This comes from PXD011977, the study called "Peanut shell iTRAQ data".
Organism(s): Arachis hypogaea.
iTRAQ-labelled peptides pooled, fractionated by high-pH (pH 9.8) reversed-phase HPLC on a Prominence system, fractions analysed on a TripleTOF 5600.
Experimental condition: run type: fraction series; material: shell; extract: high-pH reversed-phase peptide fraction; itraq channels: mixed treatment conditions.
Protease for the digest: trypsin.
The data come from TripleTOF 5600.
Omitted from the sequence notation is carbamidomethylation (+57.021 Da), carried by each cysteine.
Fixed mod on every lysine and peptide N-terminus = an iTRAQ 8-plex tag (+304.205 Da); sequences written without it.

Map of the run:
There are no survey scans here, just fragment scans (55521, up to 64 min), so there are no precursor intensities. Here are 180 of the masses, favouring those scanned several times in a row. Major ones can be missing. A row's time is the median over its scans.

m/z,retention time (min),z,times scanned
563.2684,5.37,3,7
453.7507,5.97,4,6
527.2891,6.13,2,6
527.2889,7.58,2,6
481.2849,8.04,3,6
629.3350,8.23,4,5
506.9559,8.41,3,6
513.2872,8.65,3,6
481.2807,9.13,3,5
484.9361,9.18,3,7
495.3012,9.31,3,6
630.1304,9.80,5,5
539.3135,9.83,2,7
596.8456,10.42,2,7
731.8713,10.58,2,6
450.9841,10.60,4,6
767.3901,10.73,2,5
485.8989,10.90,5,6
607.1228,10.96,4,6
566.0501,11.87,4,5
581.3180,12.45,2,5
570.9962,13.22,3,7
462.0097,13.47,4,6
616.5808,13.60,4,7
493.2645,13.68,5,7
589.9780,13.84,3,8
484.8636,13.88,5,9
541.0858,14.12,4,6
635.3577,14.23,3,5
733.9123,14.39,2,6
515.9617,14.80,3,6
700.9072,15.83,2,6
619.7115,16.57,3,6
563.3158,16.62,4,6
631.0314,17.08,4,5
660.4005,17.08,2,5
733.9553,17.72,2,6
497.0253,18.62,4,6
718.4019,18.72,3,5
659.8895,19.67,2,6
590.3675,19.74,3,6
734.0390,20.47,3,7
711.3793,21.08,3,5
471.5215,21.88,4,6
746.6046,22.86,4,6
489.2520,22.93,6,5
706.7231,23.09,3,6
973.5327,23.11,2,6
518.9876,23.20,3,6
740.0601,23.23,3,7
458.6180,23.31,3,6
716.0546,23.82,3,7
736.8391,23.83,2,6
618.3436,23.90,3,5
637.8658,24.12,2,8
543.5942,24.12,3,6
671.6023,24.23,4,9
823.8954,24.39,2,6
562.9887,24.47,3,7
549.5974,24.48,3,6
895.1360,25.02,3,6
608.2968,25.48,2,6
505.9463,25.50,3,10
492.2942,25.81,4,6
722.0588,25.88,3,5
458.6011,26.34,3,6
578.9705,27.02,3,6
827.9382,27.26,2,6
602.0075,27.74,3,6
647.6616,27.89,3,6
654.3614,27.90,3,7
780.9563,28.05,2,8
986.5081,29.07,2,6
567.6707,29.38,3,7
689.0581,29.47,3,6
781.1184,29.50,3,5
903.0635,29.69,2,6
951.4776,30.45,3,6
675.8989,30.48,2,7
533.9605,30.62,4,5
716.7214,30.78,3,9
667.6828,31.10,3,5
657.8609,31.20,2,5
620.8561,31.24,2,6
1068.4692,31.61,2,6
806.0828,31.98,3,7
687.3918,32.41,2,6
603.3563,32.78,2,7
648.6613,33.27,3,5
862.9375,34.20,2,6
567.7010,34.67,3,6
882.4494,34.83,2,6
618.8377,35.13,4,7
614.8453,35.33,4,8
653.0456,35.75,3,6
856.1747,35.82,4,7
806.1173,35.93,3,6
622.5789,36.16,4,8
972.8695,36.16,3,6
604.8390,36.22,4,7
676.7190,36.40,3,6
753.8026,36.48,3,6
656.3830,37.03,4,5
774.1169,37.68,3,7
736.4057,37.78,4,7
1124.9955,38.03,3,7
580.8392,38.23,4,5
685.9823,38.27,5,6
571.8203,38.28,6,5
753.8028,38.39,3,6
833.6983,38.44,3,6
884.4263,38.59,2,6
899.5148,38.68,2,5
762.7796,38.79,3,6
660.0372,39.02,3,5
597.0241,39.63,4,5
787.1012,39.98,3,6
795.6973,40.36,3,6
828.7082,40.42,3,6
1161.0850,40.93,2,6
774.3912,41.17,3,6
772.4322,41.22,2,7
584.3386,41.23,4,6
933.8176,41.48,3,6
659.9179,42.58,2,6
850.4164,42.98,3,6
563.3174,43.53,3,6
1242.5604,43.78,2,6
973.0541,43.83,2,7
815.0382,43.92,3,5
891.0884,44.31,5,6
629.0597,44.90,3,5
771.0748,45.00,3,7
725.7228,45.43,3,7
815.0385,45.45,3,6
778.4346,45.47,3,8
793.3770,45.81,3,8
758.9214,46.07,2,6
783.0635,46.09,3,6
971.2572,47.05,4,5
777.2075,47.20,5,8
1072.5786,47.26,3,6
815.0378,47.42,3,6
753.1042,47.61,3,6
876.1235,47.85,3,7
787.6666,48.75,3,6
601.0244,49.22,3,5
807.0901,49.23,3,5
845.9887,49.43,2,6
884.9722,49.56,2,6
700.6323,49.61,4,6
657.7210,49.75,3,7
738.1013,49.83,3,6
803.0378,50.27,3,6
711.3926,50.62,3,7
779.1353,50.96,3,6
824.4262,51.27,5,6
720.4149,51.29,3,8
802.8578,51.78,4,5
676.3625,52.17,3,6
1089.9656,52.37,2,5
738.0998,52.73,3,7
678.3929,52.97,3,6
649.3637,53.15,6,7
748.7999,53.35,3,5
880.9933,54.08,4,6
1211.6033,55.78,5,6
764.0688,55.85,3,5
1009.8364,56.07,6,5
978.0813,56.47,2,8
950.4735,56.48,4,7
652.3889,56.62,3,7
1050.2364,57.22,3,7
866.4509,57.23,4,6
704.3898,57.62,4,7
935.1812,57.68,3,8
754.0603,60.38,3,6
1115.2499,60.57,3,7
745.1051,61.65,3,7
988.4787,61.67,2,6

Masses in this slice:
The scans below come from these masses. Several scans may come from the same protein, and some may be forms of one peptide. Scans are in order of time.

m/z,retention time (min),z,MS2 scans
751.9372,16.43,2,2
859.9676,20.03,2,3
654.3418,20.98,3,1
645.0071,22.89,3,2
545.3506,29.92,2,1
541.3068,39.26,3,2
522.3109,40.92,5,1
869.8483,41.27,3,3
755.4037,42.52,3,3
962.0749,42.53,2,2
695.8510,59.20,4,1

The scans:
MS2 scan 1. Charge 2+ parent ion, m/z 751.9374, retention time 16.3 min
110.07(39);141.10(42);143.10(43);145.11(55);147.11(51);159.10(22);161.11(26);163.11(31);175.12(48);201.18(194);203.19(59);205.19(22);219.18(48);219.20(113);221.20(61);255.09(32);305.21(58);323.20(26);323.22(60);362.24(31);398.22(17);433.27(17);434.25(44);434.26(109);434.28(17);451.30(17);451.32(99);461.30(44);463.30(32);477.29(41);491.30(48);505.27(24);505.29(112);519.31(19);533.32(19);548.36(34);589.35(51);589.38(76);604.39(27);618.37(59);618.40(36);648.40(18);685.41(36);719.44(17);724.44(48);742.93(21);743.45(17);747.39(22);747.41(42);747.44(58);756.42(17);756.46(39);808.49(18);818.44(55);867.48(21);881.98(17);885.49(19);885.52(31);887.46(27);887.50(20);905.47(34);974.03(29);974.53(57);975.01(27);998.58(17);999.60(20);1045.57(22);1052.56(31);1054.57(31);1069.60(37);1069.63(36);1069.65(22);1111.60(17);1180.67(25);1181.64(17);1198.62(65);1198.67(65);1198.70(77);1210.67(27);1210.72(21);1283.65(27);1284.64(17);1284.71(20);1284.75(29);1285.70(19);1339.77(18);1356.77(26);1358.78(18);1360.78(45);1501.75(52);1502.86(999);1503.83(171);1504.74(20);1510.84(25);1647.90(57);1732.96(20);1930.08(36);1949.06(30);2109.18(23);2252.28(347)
Leading candidate: EAIEASFK (99%)
From: NEDD8-activating enzyme E1 regulatory subunit (Ahy_B03g067133, A0A445A5W6)
Labelled peaks: 305.21 is cleaved tag, 434.25 is y_5-H2O++, 434.26 is b_1+, 451.32 is y_1+, 477.29 is a_2+, 505.29 is b_2+, 618.37 is b_3+, 685.41 is y_3+, 742.93 is precursor-H2O++, 747.41 is b_4+, 756.46 is y_4+, 818.44 is b_5+, 867.48 is y_5-H2O+, 885.49 is y_5+, 887.46 is b_6-H2O+, 905.47 is b_6+, 998.58 is y_6+, 1052.56 is b_7+, 1069.63 is y_7+, 1502.86 is precursor+

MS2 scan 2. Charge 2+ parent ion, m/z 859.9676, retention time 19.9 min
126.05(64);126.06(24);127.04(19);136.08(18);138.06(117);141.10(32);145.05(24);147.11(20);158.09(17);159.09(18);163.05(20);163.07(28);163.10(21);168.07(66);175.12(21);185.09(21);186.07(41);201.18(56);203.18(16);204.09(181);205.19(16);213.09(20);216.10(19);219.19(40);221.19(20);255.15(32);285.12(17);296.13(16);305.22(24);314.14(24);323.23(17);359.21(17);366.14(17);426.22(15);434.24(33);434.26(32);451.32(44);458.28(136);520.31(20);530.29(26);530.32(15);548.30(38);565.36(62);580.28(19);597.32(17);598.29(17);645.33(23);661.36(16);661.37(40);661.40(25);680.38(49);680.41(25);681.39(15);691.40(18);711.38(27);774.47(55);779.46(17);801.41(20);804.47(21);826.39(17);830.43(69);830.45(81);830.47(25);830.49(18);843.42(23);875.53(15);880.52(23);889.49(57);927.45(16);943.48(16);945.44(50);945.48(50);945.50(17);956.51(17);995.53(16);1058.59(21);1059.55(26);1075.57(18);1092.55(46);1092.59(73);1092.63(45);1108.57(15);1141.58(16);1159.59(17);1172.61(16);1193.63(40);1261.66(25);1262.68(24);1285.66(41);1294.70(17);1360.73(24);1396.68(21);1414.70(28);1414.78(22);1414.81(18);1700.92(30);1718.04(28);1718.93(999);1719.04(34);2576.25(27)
Leading candidate: ENLLN(+0.98)SVADVSPR (99%)
From: Acyl-coenzyme A oxidase (Ahy_A03g015158, A0A445DZS7)
Labelled peaks: 158.09 is y_1-NH3+, 175.12 is y_1+, 255.15 is y_2-NH3+, 359.21 is y_3+, 434.26 is b_1+, 458.28 is y_4+, 520.31 is a_2+, 530.29 is b_2-H2O+, 548.30 is b_2+, 661.37 is b_3+, 774.47 is b_4+, 830.45 is y_8+, 889.49 is b_5+, 927.45 is y_9-H2O+, 945.48 is y_9+, 1261.66 is b_9+, 1285.66 is y_12+, 1360.73 is b_10+, 1718.93 is precursor+

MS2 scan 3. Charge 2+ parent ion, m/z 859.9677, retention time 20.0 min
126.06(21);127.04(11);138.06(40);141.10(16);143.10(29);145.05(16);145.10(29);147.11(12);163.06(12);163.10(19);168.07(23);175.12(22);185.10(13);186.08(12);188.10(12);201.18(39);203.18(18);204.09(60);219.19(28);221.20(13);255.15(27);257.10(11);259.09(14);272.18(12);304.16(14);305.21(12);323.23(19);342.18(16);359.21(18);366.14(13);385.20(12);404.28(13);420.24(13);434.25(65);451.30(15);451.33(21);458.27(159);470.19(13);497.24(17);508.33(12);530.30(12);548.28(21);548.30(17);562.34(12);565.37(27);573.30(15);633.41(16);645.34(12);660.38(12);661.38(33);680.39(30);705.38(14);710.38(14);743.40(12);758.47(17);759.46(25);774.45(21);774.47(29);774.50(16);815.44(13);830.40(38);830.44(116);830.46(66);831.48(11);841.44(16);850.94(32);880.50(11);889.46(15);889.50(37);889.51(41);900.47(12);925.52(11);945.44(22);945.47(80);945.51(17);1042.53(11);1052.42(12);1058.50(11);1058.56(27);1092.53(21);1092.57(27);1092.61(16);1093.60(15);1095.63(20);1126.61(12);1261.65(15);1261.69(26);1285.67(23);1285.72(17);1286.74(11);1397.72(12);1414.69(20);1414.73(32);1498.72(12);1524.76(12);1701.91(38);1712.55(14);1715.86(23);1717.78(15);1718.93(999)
Same precursor as scan 2 and at about the same time. Recurring here: scan 2's b_5+, b_9+, y_1+, y_3+, y_4+, y_8+, y_9+ and y_12+.
Leading candidate: ENLLN(+0.98)SVADVSPR (99%)
From: Acyl-coenzyme A oxidase (Ahy_A03g015158, A0A445DZS7)
Labelled peaks: 175.12 is y_1+, 255.15 is y_2-NH3+, 305.21 is cleaved tag, 342.18 is y_3-NH3+, 359.21 is y_3+, 434.25 is b_1+, 458.27 is y_4+, 548.30 is b_2+, 573.30 is y_5+, 661.38 is b_3+, 743.40 is y_7+, 774.47 is b_4+, 830.44 is y_8+, 850.94 is precursor-H2O++, 889.50 is b_5+, 945.47 is y_9+, 1058.56 is y_10+, 1261.65 is b_9+, 1285.67 is y_12+, 1718.93 is precursor+

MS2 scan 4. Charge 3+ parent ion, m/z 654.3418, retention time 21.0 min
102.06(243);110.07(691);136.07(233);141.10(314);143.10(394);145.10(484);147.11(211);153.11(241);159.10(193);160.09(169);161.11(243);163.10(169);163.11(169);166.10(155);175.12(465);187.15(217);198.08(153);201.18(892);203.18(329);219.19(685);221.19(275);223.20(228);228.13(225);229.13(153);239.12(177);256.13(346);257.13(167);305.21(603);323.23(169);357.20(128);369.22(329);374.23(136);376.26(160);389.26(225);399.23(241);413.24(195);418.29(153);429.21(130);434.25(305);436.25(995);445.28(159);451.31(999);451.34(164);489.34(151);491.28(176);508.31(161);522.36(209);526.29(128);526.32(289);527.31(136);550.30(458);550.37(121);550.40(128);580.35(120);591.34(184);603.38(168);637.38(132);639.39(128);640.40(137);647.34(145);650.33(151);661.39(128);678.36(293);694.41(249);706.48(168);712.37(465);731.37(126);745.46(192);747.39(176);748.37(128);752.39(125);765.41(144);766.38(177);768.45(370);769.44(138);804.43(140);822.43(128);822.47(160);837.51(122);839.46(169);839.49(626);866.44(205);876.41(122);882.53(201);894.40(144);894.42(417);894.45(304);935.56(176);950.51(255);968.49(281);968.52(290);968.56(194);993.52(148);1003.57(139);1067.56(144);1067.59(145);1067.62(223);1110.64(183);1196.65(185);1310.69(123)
Leading candidate: MNQSEVEAEIHTLR (99%)
From: Uncharacterized protein (Ahy_A07g033568, A0A445C9V3)
Labelled peaks: 102.06 is imm E, 110.07 is imm H, 175.12 is y_1+, 305.21 is cleaved tag, 389.26 is y_3+, 436.25 is b_1+, 508.31 is y_4-H2O+, 550.30 is b_2+, 639.39 is y_5+, 678.36 is b_3+, 747.39 is b_4-H2O+, 748.37 is b_4-NH3+, 822.43 is y_7-NH3+, 839.46 is y_7+, 866.44 is a_5+, 876.41 is b_5-H2O+, 894.42 is b_5+, 950.51 is y_8-H2O+, 968.52 is y_8+, 1067.59 is y_9+, 1196.65 is y_10+

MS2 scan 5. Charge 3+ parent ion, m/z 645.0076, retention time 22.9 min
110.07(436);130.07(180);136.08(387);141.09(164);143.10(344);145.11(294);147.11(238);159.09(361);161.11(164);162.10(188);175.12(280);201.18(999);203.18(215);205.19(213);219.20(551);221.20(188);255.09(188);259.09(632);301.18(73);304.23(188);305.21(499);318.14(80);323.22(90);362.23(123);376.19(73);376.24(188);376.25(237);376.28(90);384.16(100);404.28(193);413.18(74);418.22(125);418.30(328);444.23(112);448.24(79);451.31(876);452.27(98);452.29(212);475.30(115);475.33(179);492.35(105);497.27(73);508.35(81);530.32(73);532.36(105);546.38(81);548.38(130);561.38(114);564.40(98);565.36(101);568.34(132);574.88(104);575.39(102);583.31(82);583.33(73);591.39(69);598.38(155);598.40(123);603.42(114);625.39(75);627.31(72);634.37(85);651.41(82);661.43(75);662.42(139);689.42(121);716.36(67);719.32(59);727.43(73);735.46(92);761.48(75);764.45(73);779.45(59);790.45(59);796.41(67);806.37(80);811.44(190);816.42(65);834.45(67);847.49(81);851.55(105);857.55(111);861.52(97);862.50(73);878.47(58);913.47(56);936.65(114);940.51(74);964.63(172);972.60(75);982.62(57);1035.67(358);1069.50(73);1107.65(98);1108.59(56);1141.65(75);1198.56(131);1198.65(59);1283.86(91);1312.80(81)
Leading candidate: FMLDEEEHFK (90%)
From: Ycf54-like protein (Ahy_A01g004203, A0A445EVK7)
Labelled peaks: 110.07 is imm H, 305.21 is cleaved tag, 451.31 is y_1+, 497.27 is y_5++, 583.33 is b_2+, 598.38 is y_2+, 735.46 is y_3+, 811.44 is b_4+, 1069.50 is b_6+, 1198.56 is b_7+

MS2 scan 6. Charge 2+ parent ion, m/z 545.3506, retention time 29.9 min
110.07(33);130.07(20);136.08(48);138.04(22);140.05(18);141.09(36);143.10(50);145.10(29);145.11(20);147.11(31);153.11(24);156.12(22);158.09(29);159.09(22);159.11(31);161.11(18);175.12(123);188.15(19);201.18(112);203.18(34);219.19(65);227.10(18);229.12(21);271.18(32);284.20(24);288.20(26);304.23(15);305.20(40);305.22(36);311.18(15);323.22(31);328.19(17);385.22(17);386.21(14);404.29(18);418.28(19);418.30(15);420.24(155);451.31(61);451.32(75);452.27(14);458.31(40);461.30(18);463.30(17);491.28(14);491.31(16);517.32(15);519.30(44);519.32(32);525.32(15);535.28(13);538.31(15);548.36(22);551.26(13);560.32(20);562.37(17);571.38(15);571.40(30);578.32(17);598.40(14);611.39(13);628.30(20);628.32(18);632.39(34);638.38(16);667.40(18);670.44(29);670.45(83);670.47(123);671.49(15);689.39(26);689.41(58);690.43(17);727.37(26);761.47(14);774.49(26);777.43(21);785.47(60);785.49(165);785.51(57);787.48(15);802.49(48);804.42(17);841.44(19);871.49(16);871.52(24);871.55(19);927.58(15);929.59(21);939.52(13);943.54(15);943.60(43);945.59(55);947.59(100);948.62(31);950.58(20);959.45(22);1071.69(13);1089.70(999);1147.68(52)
Leading candidate: DVLGLLR (95%)
From: Acyl-coenzyme A oxidase (Ahy_A03g015158, A0A445DZS7)
Labelled peaks: 158.09 is y_1-NH3+, 175.12 is y_1+, 271.18 is y_2-NH3+, 288.20 is y_2+, 420.24 is b_1+, 458.31 is y_4+, 491.31 is a_2+, 519.30 is b_2+, 632.39 is b_3+, 670.47 is y_6+, 689.41 is b_4+, 802.49 is b_5+, 1089.70 is precursor+

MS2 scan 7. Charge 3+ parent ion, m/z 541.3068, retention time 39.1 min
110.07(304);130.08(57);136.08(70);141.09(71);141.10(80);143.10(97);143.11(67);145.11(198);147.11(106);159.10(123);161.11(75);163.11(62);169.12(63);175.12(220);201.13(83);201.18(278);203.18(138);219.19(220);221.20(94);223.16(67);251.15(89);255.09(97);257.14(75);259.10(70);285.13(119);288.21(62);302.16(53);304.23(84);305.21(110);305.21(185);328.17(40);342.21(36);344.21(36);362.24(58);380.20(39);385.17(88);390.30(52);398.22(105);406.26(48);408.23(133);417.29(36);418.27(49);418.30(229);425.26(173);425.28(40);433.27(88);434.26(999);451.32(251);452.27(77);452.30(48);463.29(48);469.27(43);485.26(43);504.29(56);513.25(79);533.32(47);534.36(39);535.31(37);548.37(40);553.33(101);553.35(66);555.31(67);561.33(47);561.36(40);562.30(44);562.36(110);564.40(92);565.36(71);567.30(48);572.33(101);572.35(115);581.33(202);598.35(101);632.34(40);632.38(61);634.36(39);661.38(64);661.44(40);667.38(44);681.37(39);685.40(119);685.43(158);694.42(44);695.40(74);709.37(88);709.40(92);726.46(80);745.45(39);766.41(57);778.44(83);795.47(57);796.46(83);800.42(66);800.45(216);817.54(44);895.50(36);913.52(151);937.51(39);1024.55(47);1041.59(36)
Leading candidate: EFQLDLFHLR (99%)
From: Acyl-coenzyme A oxidase (Ahy_A03g015158, A0A445DZS7)
Labelled peaks: 110.07 is imm H, 175.12 is y_1+, 305.21 is cleaved tag, 398.22 is internal LFH, 406.26 is a_1+, 408.23 is y_3-NH3+, 425.26 is y_3+, 434.26 is b_1+, 513.25 is internal DLFH, 553.33 is a_2+, 555.31 is y_4-NH3+, 572.33 is y_4+, 581.33 is b_2+, 681.37 is a_3+, 685.43 is y_5+, 709.37 is b_3+, 800.45 is y_6+, 895.50 is y_7-H2O+, 913.52 is y_7+, 937.51 is b_5+, 1024.55 is y_8-NH3+, 1041.59 is y_8+

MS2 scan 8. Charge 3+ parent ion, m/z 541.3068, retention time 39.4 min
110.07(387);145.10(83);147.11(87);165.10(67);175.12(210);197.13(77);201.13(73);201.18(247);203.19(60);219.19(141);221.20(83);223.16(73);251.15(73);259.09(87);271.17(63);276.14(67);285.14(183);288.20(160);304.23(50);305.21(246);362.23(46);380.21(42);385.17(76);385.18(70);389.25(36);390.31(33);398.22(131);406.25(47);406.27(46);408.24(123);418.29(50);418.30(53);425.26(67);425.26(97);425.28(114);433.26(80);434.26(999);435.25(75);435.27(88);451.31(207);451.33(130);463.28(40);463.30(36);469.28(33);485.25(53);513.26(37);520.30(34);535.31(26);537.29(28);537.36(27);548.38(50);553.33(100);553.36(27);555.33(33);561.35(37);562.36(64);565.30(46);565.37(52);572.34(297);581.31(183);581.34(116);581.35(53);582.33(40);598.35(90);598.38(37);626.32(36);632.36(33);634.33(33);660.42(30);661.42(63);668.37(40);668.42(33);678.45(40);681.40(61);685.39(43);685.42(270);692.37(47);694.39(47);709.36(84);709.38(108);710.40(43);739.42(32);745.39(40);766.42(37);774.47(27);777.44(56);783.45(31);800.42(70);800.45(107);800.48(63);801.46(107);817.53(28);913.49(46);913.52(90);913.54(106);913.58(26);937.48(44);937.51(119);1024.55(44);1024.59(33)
Same precursor as scan 7 and at about the same time. The peaks in common include scan 7's b_1+, b_3+, y_1+, y_3+, y_4+, y_5+, y_6+ and y_7+.
Leading candidate: EFQLDLFHLR (99%)
From: Acyl-coenzyme A oxidase (Ahy_A03g015158, A0A445DZS7)
Labelled peaks: 110.07 is imm H, 175.12 is y_1+, 271.17 is y_2-NH3+, 288.20 is y_2+, 305.21 is cleaved tag, 406.25 is a_1+, 408.24 is y_3-NH3+, 425.26 is y_3+, 434.26 is b_1+, 553.33 is a_2+, 572.34 is y_4+, 681.40 is a_3+, 685.42 is y_5+, 692.37 is b_3-NH3+, 709.38 is b_3+, 800.45 is y_6+, 913.52 is y_7+, 937.48 is b_5+, 1024.55 is y_8-NH3+

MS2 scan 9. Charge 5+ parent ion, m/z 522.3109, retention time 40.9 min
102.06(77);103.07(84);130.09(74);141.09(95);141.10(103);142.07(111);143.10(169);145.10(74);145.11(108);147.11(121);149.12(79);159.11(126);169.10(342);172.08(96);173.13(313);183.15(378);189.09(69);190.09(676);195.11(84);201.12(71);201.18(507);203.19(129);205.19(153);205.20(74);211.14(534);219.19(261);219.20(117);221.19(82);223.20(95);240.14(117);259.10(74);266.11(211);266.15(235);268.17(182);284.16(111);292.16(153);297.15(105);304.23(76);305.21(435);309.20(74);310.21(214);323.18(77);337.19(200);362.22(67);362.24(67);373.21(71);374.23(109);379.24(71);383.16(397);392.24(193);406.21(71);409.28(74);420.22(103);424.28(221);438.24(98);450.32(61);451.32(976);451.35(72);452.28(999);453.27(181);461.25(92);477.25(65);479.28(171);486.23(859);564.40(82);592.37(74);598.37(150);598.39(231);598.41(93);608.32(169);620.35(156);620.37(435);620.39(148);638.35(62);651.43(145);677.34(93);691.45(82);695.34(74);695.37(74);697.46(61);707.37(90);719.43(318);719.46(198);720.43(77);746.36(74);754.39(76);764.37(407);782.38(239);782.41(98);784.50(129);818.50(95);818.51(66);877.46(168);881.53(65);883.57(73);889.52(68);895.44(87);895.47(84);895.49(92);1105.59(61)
Leading candidate: FPAVVAPPAATTVSLTESIK (90%)
From: TauD/TfdA-like domain-containing protein (Ahy_B08g094426, A0A444Y958)
Labelled peaks: 102.06 is imm E, 305.21 is cleaved tag, 424.28 is a_1+, 451.32 is y_1+, 452.28 is b_1+, 564.40 is y_2+, 620.37 is b_3+, 651.43 is y_3+, 719.43 is b_4+, 818.51 is b_5+

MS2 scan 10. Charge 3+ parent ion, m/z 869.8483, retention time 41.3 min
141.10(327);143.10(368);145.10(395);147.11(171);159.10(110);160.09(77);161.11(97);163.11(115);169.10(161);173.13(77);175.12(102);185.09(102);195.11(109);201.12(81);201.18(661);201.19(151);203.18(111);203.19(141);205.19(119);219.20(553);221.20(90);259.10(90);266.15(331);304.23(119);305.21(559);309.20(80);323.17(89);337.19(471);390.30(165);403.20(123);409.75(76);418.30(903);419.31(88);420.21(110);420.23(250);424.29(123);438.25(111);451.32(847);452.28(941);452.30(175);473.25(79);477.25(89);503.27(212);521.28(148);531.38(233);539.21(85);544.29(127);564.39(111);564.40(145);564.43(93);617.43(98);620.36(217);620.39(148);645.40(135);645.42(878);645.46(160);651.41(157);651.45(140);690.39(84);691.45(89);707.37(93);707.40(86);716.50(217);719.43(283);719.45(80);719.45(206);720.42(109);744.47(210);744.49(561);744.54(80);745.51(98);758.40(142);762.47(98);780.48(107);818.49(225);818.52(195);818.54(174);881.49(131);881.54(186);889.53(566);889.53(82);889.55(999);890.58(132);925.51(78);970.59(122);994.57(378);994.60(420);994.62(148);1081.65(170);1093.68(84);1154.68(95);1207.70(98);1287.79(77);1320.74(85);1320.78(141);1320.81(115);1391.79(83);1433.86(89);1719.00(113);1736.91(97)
Same neutral mass as scan 9, at another charge and at about the same time. Shared peaks include that scan's b_1+, b_3+, b_4+, b_5+, y_1+ and y_2+.
Leading candidate: FPAVVAPPAATTVSLTESIK (99%)
From: TauD/TfdA-like domain-containing protein (Ahy_B08g094426, A0A444Y958)
Labelled peaks: 305.21 is cleaved tag, 337.19 is internal APPA, 451.32 is y_1+, 452.28 is b_1+, 564.40 is y_2+, 620.36 is b_3+, 691.45 is a_4+, 719.43 is y_19+++, 719.45 is b_4+, 762.47 is y_4-H2O+, 780.48 is y_4+, 818.52 is b_5+, 881.54 is y_5+, 889.55 is b_6+, 994.57 is y_17++, 994.60 is y_6+, 1081.65 is y_7+, 1154.68 is b_9+, 1207.70 is b_10-H2O+, 1719.00 is y_14+

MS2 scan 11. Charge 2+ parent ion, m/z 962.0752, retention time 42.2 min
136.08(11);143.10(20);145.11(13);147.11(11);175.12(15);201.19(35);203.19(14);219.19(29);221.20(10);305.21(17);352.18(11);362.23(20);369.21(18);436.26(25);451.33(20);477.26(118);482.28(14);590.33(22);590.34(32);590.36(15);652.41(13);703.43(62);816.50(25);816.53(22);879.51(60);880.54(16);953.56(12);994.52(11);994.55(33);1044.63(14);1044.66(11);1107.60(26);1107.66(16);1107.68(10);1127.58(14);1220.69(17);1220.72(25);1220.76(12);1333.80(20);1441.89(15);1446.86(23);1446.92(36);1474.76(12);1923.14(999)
Leading candidate: GDILLIDNLAVLHGR (99%)
From: TauD/TfdA-like domain-containing protein (Ahy_B08g094426, A0A444Y958)
Labelled peaks: 175.12 is y_1+, 305.21 is cleaved tag, 362.23 is b_1+, 477.26 is b_2+, 482.28 is y_4+, 590.34 is b_3+, 703.43 is b_4+, 879.51 is y_8+, 953.56 is precursor-NH3++, 994.55 is y_9+, 1044.63 is b_7+, 1220.72 is y_11+, 1333.80 is y_12+, 1446.86 is y_13+, 1923.14 is precursor+

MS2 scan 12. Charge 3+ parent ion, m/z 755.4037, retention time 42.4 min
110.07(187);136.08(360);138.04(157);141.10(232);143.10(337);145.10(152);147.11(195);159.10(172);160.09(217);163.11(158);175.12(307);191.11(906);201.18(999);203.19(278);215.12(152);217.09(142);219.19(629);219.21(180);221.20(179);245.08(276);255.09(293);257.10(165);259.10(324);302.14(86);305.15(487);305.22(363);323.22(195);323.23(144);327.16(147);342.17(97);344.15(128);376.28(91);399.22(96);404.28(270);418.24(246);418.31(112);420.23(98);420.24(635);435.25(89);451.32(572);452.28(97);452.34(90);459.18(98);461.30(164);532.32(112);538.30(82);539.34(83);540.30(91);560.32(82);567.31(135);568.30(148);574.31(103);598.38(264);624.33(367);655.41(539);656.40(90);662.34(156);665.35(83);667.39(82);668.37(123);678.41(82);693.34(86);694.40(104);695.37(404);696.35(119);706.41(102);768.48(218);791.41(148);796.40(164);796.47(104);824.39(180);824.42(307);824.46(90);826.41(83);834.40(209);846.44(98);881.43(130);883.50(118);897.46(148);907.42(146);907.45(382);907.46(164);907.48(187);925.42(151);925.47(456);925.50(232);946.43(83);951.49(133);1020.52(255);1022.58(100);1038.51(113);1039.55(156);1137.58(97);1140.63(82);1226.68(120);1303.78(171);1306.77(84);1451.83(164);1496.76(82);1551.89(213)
Leading candidate: DFGAETIVDEDLGFK (99%)
From: Patellin-6 (Ahy_A02g006524, A0A445EAN9)
Labelled peaks: 305.22 is cleaved tag, 420.24 is b_1+, 451.32 is y_1+, 567.31 is b_2+, 598.38 is y_2+, 624.33 is b_3+, 655.41 is y_3+, 695.37 is b_4+, 768.48 is y_4+, 824.42 is b_5+, 907.45 is b_6-H2O+, 925.47 is b_6+, 1020.52 is b_7-H2O+, 1226.68 is y_8+

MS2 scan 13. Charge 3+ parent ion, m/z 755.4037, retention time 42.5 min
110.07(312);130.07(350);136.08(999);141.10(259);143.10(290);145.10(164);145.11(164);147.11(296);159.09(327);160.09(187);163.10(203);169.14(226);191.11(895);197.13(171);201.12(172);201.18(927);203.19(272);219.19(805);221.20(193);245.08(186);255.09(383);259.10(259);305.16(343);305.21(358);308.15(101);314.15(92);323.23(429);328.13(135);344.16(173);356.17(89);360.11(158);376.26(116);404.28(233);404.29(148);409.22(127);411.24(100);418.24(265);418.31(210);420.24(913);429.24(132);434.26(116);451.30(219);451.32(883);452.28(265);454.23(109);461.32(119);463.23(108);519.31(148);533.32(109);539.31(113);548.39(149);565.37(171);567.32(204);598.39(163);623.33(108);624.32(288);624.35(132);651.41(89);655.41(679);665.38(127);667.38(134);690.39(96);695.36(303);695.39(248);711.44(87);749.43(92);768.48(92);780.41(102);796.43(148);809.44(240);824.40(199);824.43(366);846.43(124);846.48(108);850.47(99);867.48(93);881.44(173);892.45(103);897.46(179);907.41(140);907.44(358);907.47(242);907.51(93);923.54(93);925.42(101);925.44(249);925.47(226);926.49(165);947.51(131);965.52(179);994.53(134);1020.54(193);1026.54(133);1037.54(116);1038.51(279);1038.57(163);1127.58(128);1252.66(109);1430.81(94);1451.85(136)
The same precursor as scan 12 and at about the same time. Shared peaks include scan 12's b_3+, b_4+, b_5+, b_6+, y_1+, y_2+, y_3+ and y_4+.
Leading candidate: DFGAETIVDEDLGFK (99%)
From: Patellin-6 (Ahy_A02g006524, A0A445EAN9)
Labelled peaks: 305.21 is cleaved tag, 420.24 is b_1+, 451.32 is y_1+, 539.31 is a_2+, 567.32 is b_2+, 598.39 is y_2+, 624.32 is b_3+, 655.41 is y_3+, 695.36 is b_4+, 768.48 is y_4+, 824.40 is b_5+, 897.46 is a_6+, 907.44 is b_6-H2O+, 925.47 is b_6+, 1020.54 is b_7-H2O+, 1127.58 is y_7+, 1252.66 is b_9+

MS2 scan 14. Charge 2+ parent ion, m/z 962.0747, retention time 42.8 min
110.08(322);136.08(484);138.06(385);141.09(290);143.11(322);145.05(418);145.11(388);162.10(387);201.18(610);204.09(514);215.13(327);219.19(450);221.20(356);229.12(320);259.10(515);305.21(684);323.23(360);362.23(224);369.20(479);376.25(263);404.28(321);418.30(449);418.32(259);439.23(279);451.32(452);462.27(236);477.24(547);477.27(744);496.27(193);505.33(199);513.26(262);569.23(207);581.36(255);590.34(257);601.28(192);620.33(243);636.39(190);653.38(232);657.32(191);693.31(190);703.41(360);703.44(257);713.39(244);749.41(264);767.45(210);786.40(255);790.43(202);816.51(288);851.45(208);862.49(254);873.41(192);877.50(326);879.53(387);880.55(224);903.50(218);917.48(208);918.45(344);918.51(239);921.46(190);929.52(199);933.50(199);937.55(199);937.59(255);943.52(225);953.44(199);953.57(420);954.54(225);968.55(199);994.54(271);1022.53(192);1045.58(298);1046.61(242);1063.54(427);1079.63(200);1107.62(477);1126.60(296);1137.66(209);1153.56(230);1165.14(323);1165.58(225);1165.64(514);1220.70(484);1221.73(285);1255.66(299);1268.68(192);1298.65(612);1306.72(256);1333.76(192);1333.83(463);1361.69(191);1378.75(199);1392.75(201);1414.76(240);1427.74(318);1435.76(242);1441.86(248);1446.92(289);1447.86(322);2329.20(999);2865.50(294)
Same precursor as scan 11. The peaks in common include that scan's b_1+, b_2+, b_3+, b_4+, y_8+, y_9+ and y_11+.
Leading candidate: GDILLIDNLAVLHGR (99%)
From: TauD/TfdA-like domain-containing protein (Ahy_B08g094426, A0A444Y958)
Labelled peaks: 305.21 is cleaved tag, 362.23 is b_1+, 369.20 is y_3+, 477.27 is b_2+, 581.36 is y_5+, 590.34 is b_3+, 703.44 is b_4+, 816.51 is b_5+, 862.49 is y_8-NH3+, 879.53 is y_8+, 953.57 is precursor-NH3++, 994.54 is y_9+, 1107.62 is y_10+, 1220.70 is y_11+, 1441.86 is b_11+

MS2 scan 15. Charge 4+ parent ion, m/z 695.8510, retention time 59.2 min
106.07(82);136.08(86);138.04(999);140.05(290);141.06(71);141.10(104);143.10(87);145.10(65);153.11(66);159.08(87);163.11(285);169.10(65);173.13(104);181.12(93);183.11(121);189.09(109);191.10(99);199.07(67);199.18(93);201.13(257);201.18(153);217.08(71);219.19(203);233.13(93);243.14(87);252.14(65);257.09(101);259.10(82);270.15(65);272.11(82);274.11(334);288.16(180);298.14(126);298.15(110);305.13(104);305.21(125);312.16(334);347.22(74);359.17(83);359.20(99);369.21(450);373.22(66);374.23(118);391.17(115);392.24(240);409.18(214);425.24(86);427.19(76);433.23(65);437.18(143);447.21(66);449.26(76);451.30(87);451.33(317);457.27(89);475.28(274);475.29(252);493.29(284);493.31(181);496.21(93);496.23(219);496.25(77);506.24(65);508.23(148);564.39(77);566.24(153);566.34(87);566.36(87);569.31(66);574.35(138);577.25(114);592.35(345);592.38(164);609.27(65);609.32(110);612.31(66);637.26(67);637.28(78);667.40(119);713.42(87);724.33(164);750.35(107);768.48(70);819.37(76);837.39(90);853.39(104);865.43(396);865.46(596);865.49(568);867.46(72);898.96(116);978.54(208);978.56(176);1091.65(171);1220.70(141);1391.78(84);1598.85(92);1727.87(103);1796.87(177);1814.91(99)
Leading candidate: unidentified

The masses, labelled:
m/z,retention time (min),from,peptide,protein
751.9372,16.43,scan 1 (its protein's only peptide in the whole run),EAIEASFK,NEDD8-activating enzyme E1 regulatory subunit (A0A445A5W6) (rests on one peptide)
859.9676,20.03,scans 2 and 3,ENLLN(+0.98)SVADVSPR,Acyl-coenzyme A oxidase (A0A445DZS7)
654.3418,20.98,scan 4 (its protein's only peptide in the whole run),MNQSEVEAEIHTLR,Uncharacterized protein (A0A445C9V3) (rests on one peptide)
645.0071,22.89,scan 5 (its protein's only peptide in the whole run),FMLDEEEHFK,Ycf54-like protein (A0A445EVK7) (rests on one peptide)
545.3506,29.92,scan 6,DVLGLLR,Acyl-coenzyme A oxidase (A0A445DZS7)
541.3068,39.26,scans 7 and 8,EFQLDLFHLR,Acyl-coenzyme A oxidase (A0A445DZS7)
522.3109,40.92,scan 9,FPAVVAPPAATTVSLTESIK,TauD/TfdA-like domain-containing protein (A0A444Y958)
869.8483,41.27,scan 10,FPAVVAPPAATTVSLTESIK,TauD/TfdA-like domain-containing protein (A0A444Y958)
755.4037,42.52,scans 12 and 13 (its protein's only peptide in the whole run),DFGAETIVDEDLGFK,Patellin-6 (A0A445EAN9) (rests on one peptide)
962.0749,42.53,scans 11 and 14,GDILLIDNLAVLHGR,TauD/TfdA-like domain-containing protein (A0A444Y958)
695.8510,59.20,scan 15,not assigned,-

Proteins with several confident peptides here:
- Scans 2, 3, 6, 7 and 8: 3 peptides of Acyl-coenzyme A oxidase (Ahy_A03g015158, A0A445DZS7). These scans cover residues 302-314, 527-536 and 599-605 of its 680 residues.
- Scans 9, 10, 11 and 14: 2 peptides of TauD/TfdA-like domain-containing protein (Ahy_B08g094426, A0A444Y958). These scans cover residues 23-42 and 286-300 of its 315 residues.